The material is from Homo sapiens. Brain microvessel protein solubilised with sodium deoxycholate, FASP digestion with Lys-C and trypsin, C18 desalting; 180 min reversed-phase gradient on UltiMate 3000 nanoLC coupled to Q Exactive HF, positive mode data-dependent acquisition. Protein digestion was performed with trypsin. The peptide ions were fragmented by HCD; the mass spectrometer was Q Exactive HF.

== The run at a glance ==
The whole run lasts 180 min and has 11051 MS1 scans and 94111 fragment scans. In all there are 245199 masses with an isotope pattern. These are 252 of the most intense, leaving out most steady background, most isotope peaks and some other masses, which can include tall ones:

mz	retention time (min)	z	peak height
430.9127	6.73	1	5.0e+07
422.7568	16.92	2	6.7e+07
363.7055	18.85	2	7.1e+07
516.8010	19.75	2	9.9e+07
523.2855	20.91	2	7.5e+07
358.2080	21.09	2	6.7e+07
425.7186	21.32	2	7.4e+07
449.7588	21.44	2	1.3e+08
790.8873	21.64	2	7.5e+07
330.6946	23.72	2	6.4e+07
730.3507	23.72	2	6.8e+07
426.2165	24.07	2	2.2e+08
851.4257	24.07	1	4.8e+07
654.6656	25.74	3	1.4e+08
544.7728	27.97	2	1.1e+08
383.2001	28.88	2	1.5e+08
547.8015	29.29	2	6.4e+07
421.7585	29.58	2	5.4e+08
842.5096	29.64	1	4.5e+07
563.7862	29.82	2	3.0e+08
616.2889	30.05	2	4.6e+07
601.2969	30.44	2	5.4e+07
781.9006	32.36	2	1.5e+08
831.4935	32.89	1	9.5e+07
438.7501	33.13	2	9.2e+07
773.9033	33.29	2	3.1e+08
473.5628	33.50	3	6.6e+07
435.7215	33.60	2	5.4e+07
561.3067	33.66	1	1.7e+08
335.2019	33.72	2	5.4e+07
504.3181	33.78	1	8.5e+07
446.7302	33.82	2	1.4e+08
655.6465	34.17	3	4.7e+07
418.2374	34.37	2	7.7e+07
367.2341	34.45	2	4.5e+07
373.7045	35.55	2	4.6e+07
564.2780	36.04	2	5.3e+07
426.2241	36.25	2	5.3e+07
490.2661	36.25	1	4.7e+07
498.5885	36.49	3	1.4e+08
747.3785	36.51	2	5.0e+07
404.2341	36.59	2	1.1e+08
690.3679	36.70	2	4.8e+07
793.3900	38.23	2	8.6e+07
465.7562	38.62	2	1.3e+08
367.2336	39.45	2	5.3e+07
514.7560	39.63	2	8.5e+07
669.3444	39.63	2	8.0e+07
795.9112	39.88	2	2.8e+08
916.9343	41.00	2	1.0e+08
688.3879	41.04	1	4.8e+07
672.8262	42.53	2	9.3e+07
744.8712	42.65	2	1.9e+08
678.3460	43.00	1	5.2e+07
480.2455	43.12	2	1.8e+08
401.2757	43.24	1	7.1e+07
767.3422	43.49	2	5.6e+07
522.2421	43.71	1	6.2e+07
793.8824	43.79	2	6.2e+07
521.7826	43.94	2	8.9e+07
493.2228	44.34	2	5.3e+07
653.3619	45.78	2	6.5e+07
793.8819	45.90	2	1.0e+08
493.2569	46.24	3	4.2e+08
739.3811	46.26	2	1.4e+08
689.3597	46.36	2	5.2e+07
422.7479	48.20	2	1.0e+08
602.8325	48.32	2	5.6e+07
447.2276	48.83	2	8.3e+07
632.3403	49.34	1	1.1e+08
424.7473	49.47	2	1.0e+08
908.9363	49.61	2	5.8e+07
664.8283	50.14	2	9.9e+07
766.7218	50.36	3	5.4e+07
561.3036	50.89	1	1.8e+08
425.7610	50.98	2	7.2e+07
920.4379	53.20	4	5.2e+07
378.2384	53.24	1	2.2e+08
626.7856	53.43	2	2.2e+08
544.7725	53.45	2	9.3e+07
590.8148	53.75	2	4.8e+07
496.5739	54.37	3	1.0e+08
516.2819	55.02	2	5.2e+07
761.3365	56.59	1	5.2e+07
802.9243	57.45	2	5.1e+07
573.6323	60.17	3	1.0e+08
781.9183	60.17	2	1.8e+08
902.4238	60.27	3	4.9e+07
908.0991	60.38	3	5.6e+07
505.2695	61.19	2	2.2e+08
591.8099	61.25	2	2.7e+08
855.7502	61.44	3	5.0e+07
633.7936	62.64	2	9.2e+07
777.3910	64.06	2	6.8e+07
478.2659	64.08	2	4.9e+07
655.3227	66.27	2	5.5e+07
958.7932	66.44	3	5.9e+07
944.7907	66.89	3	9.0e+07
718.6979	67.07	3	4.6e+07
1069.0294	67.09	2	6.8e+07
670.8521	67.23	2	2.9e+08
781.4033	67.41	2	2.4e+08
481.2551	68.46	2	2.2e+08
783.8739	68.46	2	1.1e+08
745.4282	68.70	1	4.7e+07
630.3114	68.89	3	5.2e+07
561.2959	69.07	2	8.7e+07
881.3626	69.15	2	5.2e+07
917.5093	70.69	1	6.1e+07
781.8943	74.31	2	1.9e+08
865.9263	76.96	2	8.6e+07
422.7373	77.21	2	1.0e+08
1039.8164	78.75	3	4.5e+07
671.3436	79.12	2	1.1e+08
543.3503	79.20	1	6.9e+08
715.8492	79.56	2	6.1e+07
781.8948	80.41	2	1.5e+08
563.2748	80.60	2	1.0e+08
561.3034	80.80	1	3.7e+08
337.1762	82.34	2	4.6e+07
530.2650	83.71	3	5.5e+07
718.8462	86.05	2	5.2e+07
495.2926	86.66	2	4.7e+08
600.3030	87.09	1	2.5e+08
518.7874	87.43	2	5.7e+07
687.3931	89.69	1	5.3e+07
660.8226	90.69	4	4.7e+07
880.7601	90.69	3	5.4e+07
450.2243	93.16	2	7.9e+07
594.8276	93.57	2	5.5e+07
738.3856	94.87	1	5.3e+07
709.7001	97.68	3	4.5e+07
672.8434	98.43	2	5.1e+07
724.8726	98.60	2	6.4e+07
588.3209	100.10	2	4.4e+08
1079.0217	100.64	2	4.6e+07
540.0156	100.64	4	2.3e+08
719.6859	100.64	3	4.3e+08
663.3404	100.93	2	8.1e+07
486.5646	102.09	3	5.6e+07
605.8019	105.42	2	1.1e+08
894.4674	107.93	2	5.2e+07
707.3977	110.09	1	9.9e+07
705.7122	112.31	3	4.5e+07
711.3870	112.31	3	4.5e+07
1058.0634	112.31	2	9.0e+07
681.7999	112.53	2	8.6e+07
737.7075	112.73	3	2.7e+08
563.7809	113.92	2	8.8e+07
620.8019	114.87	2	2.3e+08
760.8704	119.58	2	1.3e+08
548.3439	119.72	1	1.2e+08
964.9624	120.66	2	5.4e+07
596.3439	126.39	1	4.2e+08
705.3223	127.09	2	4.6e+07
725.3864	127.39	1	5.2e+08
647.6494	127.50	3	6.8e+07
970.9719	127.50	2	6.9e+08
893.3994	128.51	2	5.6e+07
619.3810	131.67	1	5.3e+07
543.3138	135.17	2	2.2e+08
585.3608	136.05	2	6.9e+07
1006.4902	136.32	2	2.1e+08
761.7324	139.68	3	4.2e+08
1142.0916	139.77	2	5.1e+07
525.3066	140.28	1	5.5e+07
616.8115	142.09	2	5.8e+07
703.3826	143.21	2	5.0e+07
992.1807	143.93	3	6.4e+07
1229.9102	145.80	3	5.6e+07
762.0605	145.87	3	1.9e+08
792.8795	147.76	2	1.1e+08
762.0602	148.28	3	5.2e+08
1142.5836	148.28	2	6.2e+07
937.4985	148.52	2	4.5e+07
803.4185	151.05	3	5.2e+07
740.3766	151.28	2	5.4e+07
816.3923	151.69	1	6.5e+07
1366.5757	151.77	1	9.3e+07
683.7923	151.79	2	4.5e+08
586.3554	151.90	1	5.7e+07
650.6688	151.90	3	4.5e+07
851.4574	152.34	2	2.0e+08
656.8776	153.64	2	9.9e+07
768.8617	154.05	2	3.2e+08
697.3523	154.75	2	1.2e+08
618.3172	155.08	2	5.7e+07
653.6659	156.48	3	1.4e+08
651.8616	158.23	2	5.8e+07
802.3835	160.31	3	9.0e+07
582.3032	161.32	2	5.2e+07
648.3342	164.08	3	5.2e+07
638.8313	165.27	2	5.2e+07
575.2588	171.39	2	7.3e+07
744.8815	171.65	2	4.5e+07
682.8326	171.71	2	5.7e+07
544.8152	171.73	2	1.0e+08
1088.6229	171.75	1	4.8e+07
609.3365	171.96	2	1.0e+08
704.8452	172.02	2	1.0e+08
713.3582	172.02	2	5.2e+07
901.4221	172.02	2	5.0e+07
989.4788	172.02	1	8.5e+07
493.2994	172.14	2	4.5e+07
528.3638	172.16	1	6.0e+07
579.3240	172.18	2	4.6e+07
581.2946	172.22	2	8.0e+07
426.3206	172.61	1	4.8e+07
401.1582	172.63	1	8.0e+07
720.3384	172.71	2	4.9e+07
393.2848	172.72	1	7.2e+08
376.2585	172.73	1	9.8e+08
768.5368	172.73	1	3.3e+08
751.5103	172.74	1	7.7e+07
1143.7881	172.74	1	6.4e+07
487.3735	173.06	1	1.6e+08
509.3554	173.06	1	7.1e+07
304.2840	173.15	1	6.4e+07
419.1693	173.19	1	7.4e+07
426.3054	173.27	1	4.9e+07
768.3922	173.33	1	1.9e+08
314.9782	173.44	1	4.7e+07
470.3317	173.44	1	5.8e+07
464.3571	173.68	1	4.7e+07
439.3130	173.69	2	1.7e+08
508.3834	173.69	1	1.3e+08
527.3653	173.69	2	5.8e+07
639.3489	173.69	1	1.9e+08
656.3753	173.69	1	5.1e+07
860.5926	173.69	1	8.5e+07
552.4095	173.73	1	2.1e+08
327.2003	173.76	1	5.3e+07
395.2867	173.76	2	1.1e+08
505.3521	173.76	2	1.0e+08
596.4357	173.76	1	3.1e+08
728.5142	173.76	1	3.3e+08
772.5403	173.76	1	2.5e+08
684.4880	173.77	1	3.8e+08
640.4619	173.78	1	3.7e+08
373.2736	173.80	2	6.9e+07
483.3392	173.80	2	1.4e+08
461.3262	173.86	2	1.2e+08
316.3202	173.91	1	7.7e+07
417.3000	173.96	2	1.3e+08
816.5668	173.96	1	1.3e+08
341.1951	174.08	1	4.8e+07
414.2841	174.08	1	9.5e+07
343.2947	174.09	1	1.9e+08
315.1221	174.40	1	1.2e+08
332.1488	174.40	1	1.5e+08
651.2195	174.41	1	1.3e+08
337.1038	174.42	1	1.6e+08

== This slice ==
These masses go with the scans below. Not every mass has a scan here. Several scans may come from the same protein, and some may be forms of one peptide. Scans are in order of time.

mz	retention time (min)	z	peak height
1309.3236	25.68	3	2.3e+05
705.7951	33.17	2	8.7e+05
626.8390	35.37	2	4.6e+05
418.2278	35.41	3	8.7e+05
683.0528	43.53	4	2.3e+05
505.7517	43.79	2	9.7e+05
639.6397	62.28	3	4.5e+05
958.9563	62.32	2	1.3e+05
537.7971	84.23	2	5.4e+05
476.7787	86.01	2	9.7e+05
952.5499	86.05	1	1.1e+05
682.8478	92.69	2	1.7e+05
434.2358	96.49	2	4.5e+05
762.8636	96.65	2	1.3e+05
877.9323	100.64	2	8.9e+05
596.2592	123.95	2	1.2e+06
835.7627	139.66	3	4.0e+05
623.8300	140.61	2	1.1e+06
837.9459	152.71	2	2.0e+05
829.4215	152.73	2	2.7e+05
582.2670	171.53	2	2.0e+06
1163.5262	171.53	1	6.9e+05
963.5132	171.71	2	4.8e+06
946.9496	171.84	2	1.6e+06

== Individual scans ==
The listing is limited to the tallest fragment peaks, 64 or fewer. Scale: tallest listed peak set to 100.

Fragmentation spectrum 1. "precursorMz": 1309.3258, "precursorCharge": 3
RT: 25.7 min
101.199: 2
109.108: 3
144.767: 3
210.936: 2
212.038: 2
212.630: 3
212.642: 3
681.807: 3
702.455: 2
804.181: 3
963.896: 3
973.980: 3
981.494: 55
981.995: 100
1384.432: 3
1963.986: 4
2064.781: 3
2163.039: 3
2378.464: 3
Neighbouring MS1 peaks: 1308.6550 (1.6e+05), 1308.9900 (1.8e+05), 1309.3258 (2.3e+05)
Leading candidate: none found

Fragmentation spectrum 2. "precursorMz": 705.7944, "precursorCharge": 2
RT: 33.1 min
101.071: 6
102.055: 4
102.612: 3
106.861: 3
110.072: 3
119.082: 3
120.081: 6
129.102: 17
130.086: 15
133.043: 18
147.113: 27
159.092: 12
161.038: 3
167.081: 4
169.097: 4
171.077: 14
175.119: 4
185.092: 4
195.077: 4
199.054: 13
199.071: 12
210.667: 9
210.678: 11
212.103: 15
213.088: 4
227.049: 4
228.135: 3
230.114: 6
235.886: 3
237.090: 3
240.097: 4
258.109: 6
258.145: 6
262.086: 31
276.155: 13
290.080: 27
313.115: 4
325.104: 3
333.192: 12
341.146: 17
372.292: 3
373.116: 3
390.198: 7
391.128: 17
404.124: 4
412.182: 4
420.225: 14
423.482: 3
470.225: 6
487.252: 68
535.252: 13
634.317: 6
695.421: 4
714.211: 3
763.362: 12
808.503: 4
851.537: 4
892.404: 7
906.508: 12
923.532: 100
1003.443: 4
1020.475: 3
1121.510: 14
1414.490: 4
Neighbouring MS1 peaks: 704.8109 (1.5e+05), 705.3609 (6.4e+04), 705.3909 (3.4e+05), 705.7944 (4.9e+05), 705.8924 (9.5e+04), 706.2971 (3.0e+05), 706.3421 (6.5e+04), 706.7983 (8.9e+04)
Leading candidate: C(+57.02)ETQEEVDSWK, probability 99%
Ions assigned: y1 (147.113), y2 (333.192), y3 (420.225), y4 (535.252), y5 (634.317), y6 (763.362), y7 (892.404), y9 (1121.510), b2 (290.080), b3 (391.128), y1-H2O (129.102), y1-NH3 (130.086), y8-NH3 (1003.443), b3-H2O (373.116), a1 (133.043), a2 (262.086), immonium Q (101.071), immonium E (102.055), immonium W (159.092)

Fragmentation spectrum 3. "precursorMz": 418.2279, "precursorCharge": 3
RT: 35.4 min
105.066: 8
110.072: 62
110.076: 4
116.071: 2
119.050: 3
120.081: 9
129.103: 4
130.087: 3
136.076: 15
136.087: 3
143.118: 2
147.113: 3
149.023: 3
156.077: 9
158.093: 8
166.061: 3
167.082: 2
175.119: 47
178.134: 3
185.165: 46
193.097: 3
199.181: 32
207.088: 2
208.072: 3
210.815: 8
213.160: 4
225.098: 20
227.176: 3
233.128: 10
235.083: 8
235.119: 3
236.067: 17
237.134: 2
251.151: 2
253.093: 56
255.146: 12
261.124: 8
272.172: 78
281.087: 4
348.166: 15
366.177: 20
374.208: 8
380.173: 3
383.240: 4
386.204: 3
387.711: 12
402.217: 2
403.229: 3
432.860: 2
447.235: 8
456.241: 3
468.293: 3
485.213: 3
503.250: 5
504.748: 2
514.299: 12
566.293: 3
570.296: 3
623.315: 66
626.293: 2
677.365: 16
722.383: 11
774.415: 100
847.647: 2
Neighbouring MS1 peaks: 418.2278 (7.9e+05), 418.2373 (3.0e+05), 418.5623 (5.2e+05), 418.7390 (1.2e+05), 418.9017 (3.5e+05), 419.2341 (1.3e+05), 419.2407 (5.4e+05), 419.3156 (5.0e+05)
Leading candidate: LIDHPYLEPR, probability 99%
Ions assigned: y1 (175.119), y2 (272.172), y4 (514.299), y5 (677.365), y6 (774.415), y6++ (387.711), y7++ (456.241), y9++ (570.296), b2 (227.176), y1-NH3 (158.093), y2-NH3 (255.146), y7-H2O++ (447.235), y8-H2O++ (504.748), a2 (199.181), internal DH-CO (225.098), internal PY-CO (233.128), internal HP (235.119), internal DH (253.093), internal PY (261.124), internal IDH (366.177), internal PYL (374.208), internal PYLE (503.250), immonium H (110.072), immonium Y (136.076)

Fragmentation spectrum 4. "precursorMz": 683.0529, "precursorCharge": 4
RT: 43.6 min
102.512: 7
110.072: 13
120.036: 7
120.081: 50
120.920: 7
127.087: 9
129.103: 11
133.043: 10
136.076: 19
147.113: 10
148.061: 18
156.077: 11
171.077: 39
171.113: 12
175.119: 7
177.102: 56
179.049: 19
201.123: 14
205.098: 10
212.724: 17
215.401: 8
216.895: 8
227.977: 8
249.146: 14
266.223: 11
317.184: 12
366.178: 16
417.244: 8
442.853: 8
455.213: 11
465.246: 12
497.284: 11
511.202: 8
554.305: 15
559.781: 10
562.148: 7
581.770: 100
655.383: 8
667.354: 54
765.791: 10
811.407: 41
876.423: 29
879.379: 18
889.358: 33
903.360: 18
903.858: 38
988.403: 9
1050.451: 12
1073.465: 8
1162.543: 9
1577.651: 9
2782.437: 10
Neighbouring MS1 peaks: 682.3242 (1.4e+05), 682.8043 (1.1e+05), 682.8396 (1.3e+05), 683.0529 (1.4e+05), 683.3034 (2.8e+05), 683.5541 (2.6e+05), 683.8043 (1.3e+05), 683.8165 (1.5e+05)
Leading candidate: no peptide assigned

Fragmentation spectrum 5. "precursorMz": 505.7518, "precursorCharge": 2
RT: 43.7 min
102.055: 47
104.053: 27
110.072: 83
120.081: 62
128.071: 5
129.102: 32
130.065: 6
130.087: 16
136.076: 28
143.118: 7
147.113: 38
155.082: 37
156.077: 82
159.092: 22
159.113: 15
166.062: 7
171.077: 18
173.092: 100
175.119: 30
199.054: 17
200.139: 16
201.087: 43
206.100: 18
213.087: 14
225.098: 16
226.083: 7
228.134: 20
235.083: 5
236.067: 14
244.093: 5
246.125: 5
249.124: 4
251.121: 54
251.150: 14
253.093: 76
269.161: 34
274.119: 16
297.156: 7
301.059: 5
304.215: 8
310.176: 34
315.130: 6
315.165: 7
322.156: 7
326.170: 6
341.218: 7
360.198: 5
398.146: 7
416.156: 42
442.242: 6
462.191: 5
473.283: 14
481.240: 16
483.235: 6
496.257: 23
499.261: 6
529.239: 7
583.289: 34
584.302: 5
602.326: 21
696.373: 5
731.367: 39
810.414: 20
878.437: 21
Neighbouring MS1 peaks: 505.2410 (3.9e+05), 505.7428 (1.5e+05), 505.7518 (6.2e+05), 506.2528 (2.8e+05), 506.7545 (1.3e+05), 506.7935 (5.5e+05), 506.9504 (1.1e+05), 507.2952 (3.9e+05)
Leading candidate: AENLSWYK, probability 99%
Ions assigned: y1 (147.113), y2 (310.176), y3 (496.257), y4 (583.289), y5 (696.373), y6 (810.414), b2 (201.087), b3 (315.130), y1-H2O (129.102), y1-NH3 (130.087), a2 (173.092), internal NLS-H2O (297.156), internal NLS (315.165), immonium E (102.055), immonium Y (136.076), immonium W (159.092)

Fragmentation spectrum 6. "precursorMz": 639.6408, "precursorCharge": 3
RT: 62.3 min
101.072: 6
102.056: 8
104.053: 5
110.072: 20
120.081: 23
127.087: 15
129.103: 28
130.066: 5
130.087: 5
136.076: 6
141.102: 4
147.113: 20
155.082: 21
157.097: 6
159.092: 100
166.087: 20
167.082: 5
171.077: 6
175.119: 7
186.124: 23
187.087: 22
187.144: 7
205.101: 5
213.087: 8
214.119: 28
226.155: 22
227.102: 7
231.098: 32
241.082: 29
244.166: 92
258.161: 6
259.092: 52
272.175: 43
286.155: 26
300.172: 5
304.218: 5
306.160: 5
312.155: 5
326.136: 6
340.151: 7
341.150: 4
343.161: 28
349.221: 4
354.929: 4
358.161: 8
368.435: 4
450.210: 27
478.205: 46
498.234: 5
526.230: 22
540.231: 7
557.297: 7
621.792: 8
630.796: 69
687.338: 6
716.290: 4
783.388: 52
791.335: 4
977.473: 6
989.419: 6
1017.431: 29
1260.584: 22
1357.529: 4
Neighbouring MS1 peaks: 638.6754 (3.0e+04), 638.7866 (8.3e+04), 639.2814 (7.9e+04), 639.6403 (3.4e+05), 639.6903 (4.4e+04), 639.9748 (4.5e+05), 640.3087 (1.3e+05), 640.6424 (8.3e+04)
Leading candidate: EEVWIPGEGHPESPEPK, probability 99%
Ions assigned: y1 (147.113), y2 (244.166), y5 (557.297), y7 (783.388), y9 (977.473), y12 (1260.584), y12++ (630.796), y13++ (687.338), b2 (259.092), b3 (358.161), y1-H2O (129.103), y1-NH3 (130.087), y2-H2O (226.155), y12-H2O++ (621.792), b2-H2O (241.082), b3-H2O (340.151), b4-H2O (526.230), a1 (102.056), a2 (231.098), internal PG-CO (127.087), internal PG (155.082), internal PE (227.102), internal VW-CO (258.161), internal WI-CO (272.175), internal VW (286.155), internal WI (300.172), internal PGEGH (478.205), internal PESPE (540.231), immonium H (110.072), immonium W (159.092)

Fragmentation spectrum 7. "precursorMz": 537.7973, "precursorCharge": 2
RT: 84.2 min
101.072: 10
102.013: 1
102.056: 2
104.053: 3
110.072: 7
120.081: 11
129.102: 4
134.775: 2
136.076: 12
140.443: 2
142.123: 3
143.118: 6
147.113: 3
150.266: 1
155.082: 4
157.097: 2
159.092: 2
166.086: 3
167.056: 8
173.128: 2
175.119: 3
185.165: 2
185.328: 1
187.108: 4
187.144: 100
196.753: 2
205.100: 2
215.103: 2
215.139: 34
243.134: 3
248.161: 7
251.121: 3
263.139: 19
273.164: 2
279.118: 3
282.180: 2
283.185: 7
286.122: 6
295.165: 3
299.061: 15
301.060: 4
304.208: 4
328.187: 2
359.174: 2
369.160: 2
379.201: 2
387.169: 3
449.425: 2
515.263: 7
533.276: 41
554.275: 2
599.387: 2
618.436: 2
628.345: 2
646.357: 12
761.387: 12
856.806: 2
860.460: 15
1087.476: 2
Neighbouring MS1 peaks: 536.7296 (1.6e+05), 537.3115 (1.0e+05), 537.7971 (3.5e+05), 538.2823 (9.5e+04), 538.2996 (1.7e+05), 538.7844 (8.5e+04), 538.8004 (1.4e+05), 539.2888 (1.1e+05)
Leading candidate: TLVDLPGMTK, probability 99%
Ions assigned: y1 (147.113), y2 (248.161), y3 (379.201), y5 (533.276), y6 (646.357), y7 (761.387), y8 (860.460), b2 (215.139), y1-H2O (129.102), y5-H2O (515.263), y6-H2O (628.345), a2 (187.144), internal PG (155.082), internal VD-CO (187.108), internal VD (215.103), internal PGM (286.122), internal LVD (328.187), internal PGMT (387.169), immonium M (104.053)

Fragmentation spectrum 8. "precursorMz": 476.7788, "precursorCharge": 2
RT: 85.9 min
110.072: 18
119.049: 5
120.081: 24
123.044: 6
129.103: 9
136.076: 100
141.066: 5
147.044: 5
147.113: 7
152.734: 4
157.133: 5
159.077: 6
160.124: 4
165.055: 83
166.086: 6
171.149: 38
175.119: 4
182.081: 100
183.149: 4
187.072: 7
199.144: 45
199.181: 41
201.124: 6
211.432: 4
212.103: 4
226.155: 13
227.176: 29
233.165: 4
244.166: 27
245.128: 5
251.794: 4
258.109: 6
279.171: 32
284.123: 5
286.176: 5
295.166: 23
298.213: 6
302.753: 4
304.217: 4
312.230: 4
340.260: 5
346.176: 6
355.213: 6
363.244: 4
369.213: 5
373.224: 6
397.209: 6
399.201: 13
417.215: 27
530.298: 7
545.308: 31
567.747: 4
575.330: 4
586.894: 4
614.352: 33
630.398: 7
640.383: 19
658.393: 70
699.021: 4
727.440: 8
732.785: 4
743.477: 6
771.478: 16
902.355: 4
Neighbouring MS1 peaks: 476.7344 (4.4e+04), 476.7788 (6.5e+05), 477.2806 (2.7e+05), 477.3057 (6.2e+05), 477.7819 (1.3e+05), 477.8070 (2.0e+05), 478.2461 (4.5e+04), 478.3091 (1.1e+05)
Leading candidate: KPFTAILY, probability 98%
Ions assigned: y1 (182.081), y2 (295.166), b2 (226.155), b3 (373.224), b5 (545.308), b6 (658.393), b7 (771.478), b3-H2O (355.213), b6-H2O (640.383), a6 (630.398), a7 (743.477), internal IL-CO (199.181), internal IL (227.176), internal PF (245.128), internal TAI (286.176), internal AIL (298.213), internal PFT (346.176), internal PFTA (417.215), internal PFTAI (530.298), immonium F (120.081), immonium Y (136.076)

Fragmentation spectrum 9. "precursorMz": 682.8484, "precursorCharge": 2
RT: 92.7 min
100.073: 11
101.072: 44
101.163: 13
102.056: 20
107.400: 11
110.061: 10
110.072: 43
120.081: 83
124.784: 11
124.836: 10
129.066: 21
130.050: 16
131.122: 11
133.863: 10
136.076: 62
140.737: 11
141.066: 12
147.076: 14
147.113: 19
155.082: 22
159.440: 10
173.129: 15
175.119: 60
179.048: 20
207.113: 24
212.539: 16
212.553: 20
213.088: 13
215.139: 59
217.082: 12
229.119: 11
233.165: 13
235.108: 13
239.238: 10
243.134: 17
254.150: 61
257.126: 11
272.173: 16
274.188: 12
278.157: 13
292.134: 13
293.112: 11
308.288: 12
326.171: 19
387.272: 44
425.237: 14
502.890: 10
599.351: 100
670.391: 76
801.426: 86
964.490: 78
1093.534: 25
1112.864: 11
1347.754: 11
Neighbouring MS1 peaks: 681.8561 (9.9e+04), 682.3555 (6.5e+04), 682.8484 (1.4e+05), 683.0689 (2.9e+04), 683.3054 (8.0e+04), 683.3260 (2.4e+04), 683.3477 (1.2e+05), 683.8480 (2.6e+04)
Leading candidate: GTIEYMAPDIVR, probability 99%
Ions assigned: y1 (175.119), y2 (274.188), y3 (387.272), y5 (599.351), y6 (670.391), y7 (801.426), y8 (964.490), y9 (1093.534), b2-H2O (141.066), b3-H2O (254.150), internal PD (213.088), internal TI (215.139), internal DI (229.119), internal IE (243.134), internal EY (293.112), internal PDI (326.171), internal PDIV (425.237), immonium E (102.056), immonium Y (136.076)

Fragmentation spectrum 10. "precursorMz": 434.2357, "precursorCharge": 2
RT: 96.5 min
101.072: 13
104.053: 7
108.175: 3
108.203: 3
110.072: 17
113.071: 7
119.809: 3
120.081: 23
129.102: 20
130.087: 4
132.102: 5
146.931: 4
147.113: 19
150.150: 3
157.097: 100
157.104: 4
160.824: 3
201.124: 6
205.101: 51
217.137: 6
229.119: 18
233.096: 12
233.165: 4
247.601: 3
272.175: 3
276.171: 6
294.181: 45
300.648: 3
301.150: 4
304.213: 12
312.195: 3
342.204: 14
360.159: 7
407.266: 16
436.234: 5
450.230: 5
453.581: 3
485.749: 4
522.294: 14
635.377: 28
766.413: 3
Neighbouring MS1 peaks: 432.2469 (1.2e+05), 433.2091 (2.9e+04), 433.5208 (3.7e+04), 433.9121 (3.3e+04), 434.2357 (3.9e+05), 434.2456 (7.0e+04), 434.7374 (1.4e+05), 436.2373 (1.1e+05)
Leading candidate: TMIDIFK, probability 99%
Ions assigned: y1 (147.113), y2 (294.181), y3 (407.266), y4 (522.294), y5 (635.377), y6 (766.413), b2 (233.096), y1-H2O (129.102), y1-NH3 (130.087), y2-H2O (276.171), a2 (205.101), internal ID-CO (201.124), internal ID (229.119), internal IDI (342.204), internal MID (360.159), immonium M (104.053), immonium F (120.081)

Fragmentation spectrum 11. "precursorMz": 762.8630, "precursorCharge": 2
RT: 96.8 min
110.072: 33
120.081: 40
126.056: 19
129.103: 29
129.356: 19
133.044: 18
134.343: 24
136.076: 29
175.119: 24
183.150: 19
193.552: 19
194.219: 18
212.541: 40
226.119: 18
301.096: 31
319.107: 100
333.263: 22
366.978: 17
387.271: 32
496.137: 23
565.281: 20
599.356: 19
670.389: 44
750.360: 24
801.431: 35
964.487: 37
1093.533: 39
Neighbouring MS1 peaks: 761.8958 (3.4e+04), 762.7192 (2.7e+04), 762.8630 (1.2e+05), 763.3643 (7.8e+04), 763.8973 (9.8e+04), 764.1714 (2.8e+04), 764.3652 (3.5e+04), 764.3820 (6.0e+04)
Compared with scan 9, the neutral mass is about 160.03 Da heavier. Shared peaks include scan 9's y1, y3, y5, y6, y7, y8 and y9.
Leading candidate: C(+57.02)GTIEYMAPDIVR, probability 99%
Ions assigned: y1 (175.119), y3 (387.271), y5 (599.356), y6 (670.389), y7 (801.431), y8 (964.487), y9 (1093.533), b3 (319.107), b3-H2O (301.096), a1 (133.044), immonium Y (136.076)

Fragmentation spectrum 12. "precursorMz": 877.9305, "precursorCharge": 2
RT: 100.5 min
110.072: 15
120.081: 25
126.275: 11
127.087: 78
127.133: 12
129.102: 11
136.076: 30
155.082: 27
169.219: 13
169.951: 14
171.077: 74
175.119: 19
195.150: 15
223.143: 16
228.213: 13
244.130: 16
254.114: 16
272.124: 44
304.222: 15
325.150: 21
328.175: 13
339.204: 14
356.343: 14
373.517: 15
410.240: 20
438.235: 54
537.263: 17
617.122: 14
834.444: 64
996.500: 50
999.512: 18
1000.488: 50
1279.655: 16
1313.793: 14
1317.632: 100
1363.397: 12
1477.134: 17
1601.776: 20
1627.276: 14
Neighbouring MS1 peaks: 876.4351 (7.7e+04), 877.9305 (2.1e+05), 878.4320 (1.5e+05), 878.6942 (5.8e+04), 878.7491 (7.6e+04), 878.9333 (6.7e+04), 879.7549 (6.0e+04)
Leading candidate: GPP(+15.99)GLP(+15.99)GFP(+15.99)GSP(+15.99)GPMGIR, probability 25%; none of these, probability 75%
Ions assigned: y1 (175.119), y10 (1000.488), y13 (1317.632), b2 (155.082), b4 (325.150), b5 (438.235), a2 (127.087), a5 (410.240), immonium F (120.081)

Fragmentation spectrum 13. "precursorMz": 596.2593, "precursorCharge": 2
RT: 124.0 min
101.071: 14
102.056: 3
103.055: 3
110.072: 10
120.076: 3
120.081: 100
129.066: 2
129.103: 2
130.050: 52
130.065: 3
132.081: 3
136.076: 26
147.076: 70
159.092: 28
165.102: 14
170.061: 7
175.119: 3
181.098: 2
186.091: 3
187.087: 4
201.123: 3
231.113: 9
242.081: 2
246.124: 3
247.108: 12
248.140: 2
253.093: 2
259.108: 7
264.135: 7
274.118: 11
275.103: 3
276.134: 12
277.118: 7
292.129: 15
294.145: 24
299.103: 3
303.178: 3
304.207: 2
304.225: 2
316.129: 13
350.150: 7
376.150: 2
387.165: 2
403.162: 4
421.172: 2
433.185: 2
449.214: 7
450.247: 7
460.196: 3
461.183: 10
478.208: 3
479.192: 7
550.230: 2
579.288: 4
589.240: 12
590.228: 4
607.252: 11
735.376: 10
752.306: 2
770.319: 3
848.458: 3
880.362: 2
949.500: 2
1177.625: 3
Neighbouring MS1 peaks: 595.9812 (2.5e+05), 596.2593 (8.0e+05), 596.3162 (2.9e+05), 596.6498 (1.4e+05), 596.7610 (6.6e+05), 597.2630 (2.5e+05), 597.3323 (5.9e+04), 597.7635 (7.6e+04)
Leading candidate: QYWEYQFQ, probability 99%
Ions assigned: y1 (147.076), y2 (294.145), b2 (292.129), b3 (478.208), b4 (607.252), b5 (770.319), y1-H2O (129.066), y1-NH3 (130.050), y2-H2O (276.134), y2-NH3 (277.118), b2-H2O (274.118), b2-NH3 (275.103), b3-H2O (460.196), b3-NH3 (461.183), b4-H2O (589.240), b4-NH3 (590.228), b5-H2O (752.306), b6-H2O (880.362), a1 (101.071), a2 (264.135), internal WE (316.129), internal YW (350.150), internal EYQ-H2O (403.162), internal EYQ (421.172), internal YWE (479.192), immonium E (102.056), immonium F (120.081), immonium Y (136.076), immonium W (159.092)

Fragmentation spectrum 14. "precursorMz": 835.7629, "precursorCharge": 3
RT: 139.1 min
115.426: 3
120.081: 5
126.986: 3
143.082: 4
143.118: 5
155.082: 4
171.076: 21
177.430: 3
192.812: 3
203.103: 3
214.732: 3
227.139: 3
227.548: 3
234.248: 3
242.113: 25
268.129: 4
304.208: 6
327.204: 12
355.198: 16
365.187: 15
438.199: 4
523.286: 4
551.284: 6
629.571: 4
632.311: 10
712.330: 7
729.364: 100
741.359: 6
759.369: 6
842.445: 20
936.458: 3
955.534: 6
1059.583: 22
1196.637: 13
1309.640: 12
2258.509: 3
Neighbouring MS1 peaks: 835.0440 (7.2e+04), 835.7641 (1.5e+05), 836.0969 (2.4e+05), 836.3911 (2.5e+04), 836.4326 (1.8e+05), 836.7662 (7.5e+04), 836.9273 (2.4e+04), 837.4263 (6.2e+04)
Leading candidate: GPTGIEGFP(+15.99)GPP(+15.99)GLP(+15.99)GAIIPGQTGNR, probability 35%; none of these, probability 65%
Ions assigned: y6 (632.311), y7 (729.364), y7++ (365.187), y8 (842.445), y9 (955.534), y12 (1196.637), b2 (155.082), b8 (759.369), b14 (1309.640), y7-NH3 (712.330), b8-H2O (741.359), internal P(+15.99)G-CO (143.082), internal P(+15.99)G (171.076), internal LP(+15.99) (227.139), internal P(+15.99)GA (242.113), internal P(+15.99)GP (268.129), internal LP(+15.99)GA (355.198), internal P(+15.99)GPP(+15.99)G (438.199), internal P(+15.99)GPP(+15.99)GL (551.284), immonium F (120.081)

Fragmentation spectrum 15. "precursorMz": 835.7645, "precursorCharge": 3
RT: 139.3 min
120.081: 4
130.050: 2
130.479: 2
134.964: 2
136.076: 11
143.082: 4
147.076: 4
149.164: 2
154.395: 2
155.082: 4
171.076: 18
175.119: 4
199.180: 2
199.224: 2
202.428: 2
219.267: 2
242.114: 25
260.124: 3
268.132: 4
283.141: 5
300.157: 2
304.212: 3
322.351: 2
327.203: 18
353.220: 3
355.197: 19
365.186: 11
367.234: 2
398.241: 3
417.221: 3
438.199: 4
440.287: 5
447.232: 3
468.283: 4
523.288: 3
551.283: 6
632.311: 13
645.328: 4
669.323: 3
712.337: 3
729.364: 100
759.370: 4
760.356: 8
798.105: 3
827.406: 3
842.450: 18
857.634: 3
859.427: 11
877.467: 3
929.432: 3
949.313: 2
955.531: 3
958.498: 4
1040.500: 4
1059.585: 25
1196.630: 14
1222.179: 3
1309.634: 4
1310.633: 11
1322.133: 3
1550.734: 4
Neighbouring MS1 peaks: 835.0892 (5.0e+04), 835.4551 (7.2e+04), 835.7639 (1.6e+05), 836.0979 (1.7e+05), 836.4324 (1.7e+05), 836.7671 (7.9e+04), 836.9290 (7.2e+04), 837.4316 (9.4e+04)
Leading candidate: GPTGIEGFP(+15.99)GPP(+15.99)GLP(+15.99)GAIIPGQTGNR, probability 35%; none of these, probability 65%
Ions assigned: y1 (175.119), y4 (447.232), y6 (632.311), y7 (729.364), y7++ (365.186), y8 (842.450), y9 (955.531), y12 (1196.630), b2 (155.082), b8 (759.370), b10 (929.432), b14 (1309.634), b17 (1550.734), y7-NH3 (712.337), internal P(+15.99)G-CO (143.082), internal P(+15.99)G (171.076), internal P(+15.99)GA (242.114), internal PGQ (283.141), internal GIE (300.157), internal LP(+15.99)GA (355.197), internal P(+15.99)GPP(+15.99)G (438.199), internal P(+15.99)GAII (468.283), internal P(+15.99)GPP(+15.99)GL (551.283), immonium F (120.081)

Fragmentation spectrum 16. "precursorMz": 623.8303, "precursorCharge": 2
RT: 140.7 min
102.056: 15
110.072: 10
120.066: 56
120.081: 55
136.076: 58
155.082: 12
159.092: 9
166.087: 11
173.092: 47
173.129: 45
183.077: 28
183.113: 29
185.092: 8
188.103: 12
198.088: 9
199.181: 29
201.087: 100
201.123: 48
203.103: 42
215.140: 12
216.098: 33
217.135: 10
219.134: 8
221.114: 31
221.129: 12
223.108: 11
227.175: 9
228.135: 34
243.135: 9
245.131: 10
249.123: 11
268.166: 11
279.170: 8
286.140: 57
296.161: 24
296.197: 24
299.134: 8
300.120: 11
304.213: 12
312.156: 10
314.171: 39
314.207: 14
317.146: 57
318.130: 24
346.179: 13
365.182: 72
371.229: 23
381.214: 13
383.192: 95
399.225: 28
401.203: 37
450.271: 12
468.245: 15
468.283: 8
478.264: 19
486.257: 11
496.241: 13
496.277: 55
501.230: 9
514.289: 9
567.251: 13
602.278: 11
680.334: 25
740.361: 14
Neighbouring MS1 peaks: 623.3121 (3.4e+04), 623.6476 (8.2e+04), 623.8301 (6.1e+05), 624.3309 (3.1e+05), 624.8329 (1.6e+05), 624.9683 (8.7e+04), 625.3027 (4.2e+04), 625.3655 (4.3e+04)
Leading candidate: EALSIIGDINTT, probability 99%
Ions assigned: y1 (120.066), y2 (221.114), b2 (201.087), b3 (314.171), b4 (401.203), b5 (514.289), y2-H2O (203.103), y3-H2O (317.146), y3-NH3 (318.130), y6-H2O (602.278), b2-H2O (183.077), b3-H2O (296.161), b4-H2O (383.192), b5-H2O (496.277), a1 (102.056), a2 (173.092), internal LS-CO (173.129), internal LS-H2O (183.113), internal NT-CO (188.103), internal NT-H2O (198.088), internal II-CO (199.181), internal LS (201.123), internal NT (216.098), internal II (227.175), internal IN (228.135), internal IGD (286.140), internal LSI-H2O (296.197), internal LSI (314.207), internal SIIG (371.229), internal IIGD (399.225)

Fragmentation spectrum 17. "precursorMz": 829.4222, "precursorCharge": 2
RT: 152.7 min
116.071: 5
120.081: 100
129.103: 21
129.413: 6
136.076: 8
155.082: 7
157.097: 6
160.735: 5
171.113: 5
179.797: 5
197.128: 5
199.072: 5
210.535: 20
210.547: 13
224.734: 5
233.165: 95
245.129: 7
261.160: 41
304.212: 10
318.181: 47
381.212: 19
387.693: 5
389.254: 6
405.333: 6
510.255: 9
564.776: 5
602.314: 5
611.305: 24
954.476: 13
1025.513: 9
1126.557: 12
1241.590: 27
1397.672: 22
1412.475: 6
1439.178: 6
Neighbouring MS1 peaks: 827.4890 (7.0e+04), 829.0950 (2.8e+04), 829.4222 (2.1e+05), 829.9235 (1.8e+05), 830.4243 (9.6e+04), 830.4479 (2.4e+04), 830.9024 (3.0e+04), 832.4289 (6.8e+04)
Leading candidate: FLGVDTATEITESFK, probability 99%
Ions assigned: y3 (381.212), y4 (510.255), y5 (611.305), y8 (954.476), y9 (1025.513), y10 (1126.557), y11 (1241.590), y13 (1397.672), b2 (261.160), b3 (318.181), y1-H2O (129.103), a2 (233.165), internal GV (157.097), internal LG (171.113), immonium F (120.081)

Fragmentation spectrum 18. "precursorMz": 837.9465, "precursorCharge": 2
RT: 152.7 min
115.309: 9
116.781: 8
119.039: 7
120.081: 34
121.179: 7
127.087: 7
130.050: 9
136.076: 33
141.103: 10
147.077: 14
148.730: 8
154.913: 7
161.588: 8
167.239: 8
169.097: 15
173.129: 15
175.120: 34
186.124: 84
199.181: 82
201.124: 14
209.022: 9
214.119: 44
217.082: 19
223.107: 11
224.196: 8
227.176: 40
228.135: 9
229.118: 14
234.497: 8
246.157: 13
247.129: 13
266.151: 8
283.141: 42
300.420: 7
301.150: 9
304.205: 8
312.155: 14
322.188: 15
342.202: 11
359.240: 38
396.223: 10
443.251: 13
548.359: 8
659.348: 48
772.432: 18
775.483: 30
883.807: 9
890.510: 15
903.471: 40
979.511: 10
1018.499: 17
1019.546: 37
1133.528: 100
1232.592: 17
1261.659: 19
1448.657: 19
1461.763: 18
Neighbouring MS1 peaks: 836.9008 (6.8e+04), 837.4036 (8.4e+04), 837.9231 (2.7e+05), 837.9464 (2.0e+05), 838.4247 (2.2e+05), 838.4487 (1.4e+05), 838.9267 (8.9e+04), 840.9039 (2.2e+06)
Leading candidate: NVSLNQEDLNLLFR, probability 99%
Ions assigned: y1 (175.120), y2 (322.188), y4 (548.359), y6 (775.483), y7 (890.510), y8 (1019.546), y10 (1261.659), y12 (1461.763), b2 (214.119), b3 (301.150), b3-H2O (283.141), b4-H2O (396.223), a2 (186.124), immonium F (120.081)

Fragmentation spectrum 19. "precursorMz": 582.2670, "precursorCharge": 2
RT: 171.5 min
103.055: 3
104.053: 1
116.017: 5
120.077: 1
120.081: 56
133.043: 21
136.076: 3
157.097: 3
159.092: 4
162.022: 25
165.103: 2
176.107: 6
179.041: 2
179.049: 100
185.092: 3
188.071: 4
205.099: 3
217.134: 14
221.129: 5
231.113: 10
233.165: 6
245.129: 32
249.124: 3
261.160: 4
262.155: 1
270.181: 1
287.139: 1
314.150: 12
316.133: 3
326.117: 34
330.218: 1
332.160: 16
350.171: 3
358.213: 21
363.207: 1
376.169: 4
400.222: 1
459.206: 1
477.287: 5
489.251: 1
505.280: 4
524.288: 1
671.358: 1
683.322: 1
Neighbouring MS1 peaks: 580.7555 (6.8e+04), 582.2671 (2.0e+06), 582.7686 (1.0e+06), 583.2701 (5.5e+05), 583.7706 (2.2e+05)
Leading candidate: FTTMPFLFC(+57.02), probability 99%
Ions assigned: y1 (179.049), y2 (326.117), y5 (683.322), b2 (249.124), b3 (350.171), b2-H2O (231.113), b3-H2O (332.160), a2 (221.129), internal PF-CO (217.134), internal FL-CO (233.165), internal PF (245.129), internal FL (261.160), internal PFL (358.213), internal MPF (376.169), internal MPFL (489.251), internal PFLF (505.280), immonium M (104.053), immonium F (120.081), immonium C(cam) (133.043)

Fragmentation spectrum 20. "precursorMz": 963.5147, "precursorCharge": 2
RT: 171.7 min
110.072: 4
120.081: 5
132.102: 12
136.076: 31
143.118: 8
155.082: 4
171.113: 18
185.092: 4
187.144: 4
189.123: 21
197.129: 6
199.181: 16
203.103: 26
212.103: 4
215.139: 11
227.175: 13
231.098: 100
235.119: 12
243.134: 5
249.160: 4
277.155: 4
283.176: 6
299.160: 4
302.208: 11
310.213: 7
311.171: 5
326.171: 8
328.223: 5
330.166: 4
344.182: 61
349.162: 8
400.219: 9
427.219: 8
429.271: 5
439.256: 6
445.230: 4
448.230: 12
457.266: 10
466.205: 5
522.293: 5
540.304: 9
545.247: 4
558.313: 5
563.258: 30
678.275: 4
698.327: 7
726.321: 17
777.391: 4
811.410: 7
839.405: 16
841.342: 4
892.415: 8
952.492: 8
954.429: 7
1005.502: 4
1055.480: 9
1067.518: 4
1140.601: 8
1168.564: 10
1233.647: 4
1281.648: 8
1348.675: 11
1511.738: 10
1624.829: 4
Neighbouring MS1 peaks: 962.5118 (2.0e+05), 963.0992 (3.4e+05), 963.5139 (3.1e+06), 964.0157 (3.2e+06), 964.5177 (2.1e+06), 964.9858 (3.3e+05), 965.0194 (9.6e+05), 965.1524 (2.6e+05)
Leading candidate: TELLTLDPHNVDYLLGL, probability 99%
Ions assigned: y1 (132.102), y2 (189.123), y3 (302.208), y10 (1140.601), b2 (231.098), b3 (344.182), b4 (457.266), b5 (558.313), b11 (1233.647), b12 (1348.675), b13 (1511.738), b14 (1624.829), y2-H2O (171.113), b3-H2O (326.171), b4-H2O (439.256), b5-H2O (540.304), a2 (203.103), a4 (429.271), internal LT-CO (187.144), internal LT-H2O (197.129), internal LL-CO (199.181), internal LT (215.139), internal LL (227.175), internal PH (235.119), internal EL (243.134), internal YL-CO (249.160), internal YL (277.155), internal LLT-H2O (310.213), internal LLT (328.223), internal TLD (330.166), internal PHN (349.162), internal TLDP (427.219), internal PHNV (448.230), internal HNVD (466.205), internal PHNVD (563.258), internal PHNVDY (726.321), immonium H (110.072), immonium Y (136.076)

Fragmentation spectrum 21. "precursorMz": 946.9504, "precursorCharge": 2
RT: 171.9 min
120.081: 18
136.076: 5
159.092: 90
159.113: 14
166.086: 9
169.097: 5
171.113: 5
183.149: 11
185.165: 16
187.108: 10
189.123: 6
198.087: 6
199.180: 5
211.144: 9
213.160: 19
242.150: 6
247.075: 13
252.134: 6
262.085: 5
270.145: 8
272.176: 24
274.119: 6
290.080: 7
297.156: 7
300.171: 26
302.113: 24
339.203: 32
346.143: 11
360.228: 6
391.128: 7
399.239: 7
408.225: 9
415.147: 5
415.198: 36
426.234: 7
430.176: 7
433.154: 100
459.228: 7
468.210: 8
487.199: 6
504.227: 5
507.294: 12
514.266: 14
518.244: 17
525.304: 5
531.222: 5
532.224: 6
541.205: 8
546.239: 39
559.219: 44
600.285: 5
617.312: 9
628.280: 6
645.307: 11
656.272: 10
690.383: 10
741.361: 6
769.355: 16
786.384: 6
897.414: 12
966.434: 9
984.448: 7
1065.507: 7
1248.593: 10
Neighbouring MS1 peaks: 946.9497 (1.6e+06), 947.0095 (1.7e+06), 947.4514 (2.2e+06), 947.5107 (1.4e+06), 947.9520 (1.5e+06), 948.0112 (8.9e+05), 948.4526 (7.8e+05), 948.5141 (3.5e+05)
Leading candidate: MDWLVPATC(+57.02)EPIQSVF, probability 80%; none of these, probability 20%
Ions assigned: y1 (166.086), y6 (690.383), y11 (1248.593), b2 (247.075), b3 (433.154), b4 (546.239), b5 (645.307), b3-H2O (415.147), a4 (518.244), a5 (617.312), internal PAT-H2O (252.134), internal PAT (270.145), internal PIQ (339.203), internal TC(+57.02)E (391.128), internal WLV (399.239), internal DWL (415.198), internal PIQS (426.234), internal PATC(+57.02) (430.176), internal DWLV (514.266), internal PIQSV (525.304), internal PATC(+57.02)E (559.219), internal PATC(+57.02)EP (656.272), immonium F (120.081), immonium W (159.092)

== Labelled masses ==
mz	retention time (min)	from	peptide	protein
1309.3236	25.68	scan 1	not assigned	-
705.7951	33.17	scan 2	C(+57.02)ETQEEVDSWK	DNM1
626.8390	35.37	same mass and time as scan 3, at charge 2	LIDHPYLEPR	PTPA
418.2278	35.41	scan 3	LIDHPYLEPR	PTPA
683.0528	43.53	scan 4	not assigned	-
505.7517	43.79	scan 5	AENLSWYK	DNM1
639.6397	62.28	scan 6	EEVWIPGEGHPESPEPK	NES
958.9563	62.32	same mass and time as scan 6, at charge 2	EEVWIPGEGHPESPEPK	NES
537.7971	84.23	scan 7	TLVDLPGMTK	DNM1 (or a close relative)
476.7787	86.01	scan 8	KPFTAILY	ALPL
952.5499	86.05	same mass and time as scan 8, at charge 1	KPFTAILY	ALPL
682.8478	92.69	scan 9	GTIEYMAPDIVR	RPS6KA5
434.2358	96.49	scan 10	TMIDIFK	GPM6A
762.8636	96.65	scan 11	C(+57.02)GTIEYMAPDIVR	RPS6KA5
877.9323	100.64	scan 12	GPP(+15.99)GLP(+15.99)GFP(+15.99)GSP(+15.99)GPMGIR (only a guess)	COL4A3, if the peptide is right
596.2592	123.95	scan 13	QYWEYQFQ	VTN
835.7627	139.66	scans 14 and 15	GPTGIEGFP(+15.99)GPP(+15.99)GLP(+15.99)GAIIPGQTGNR (only a guess)	COL4A3, if the peptide is right
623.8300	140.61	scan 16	EALSIIGDINTT	DNM1
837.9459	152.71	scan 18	NVSLNQEDLNLLFR	VPS13C
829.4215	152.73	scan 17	FLGVDTATEITESFK	VPS13C
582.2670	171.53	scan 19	FTTMPFLFC(+57.02)	COL4A3
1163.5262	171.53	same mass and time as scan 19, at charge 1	FTTMPFLFC(+57.02)	COL4A3
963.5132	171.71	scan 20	TELLTLDPHNVDYLLGL	ALPL
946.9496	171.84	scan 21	MDWLVPATC(+57.02)EPIQSVF (uncertain)	VTN, if the peptide is right

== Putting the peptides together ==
- Scans 2, 5, 7 and 16: 4 peptides of Dynamin-1 (DNM1, Q05193). These scans cover residues 133-142, 547-554, 607-617 and 737-748 of its 864 residues. 1 of the peptides could also come from a close relative.
- Scans 8 and 20: 2 peptides of Alkaline phosphatase, tissue-nonspecific isozyme (ALPL, P05186). These scans cover residues 273-289 and 408-415 of its 524 residues.
- Scans 9 and 11: 2 peptides of Ribosomal protein S6 kinase alpha-5 (RPS6KA5, O75582). These scans cover residues 214-226 of its 802 residues.
- Scans 17 and 18: 2 peptides of Intermembrane lipid transfer protein VPS13C (VPS13C, Q709C8). These scans cover residues 1352-1365 and 2251-2265 of its 3753 residues.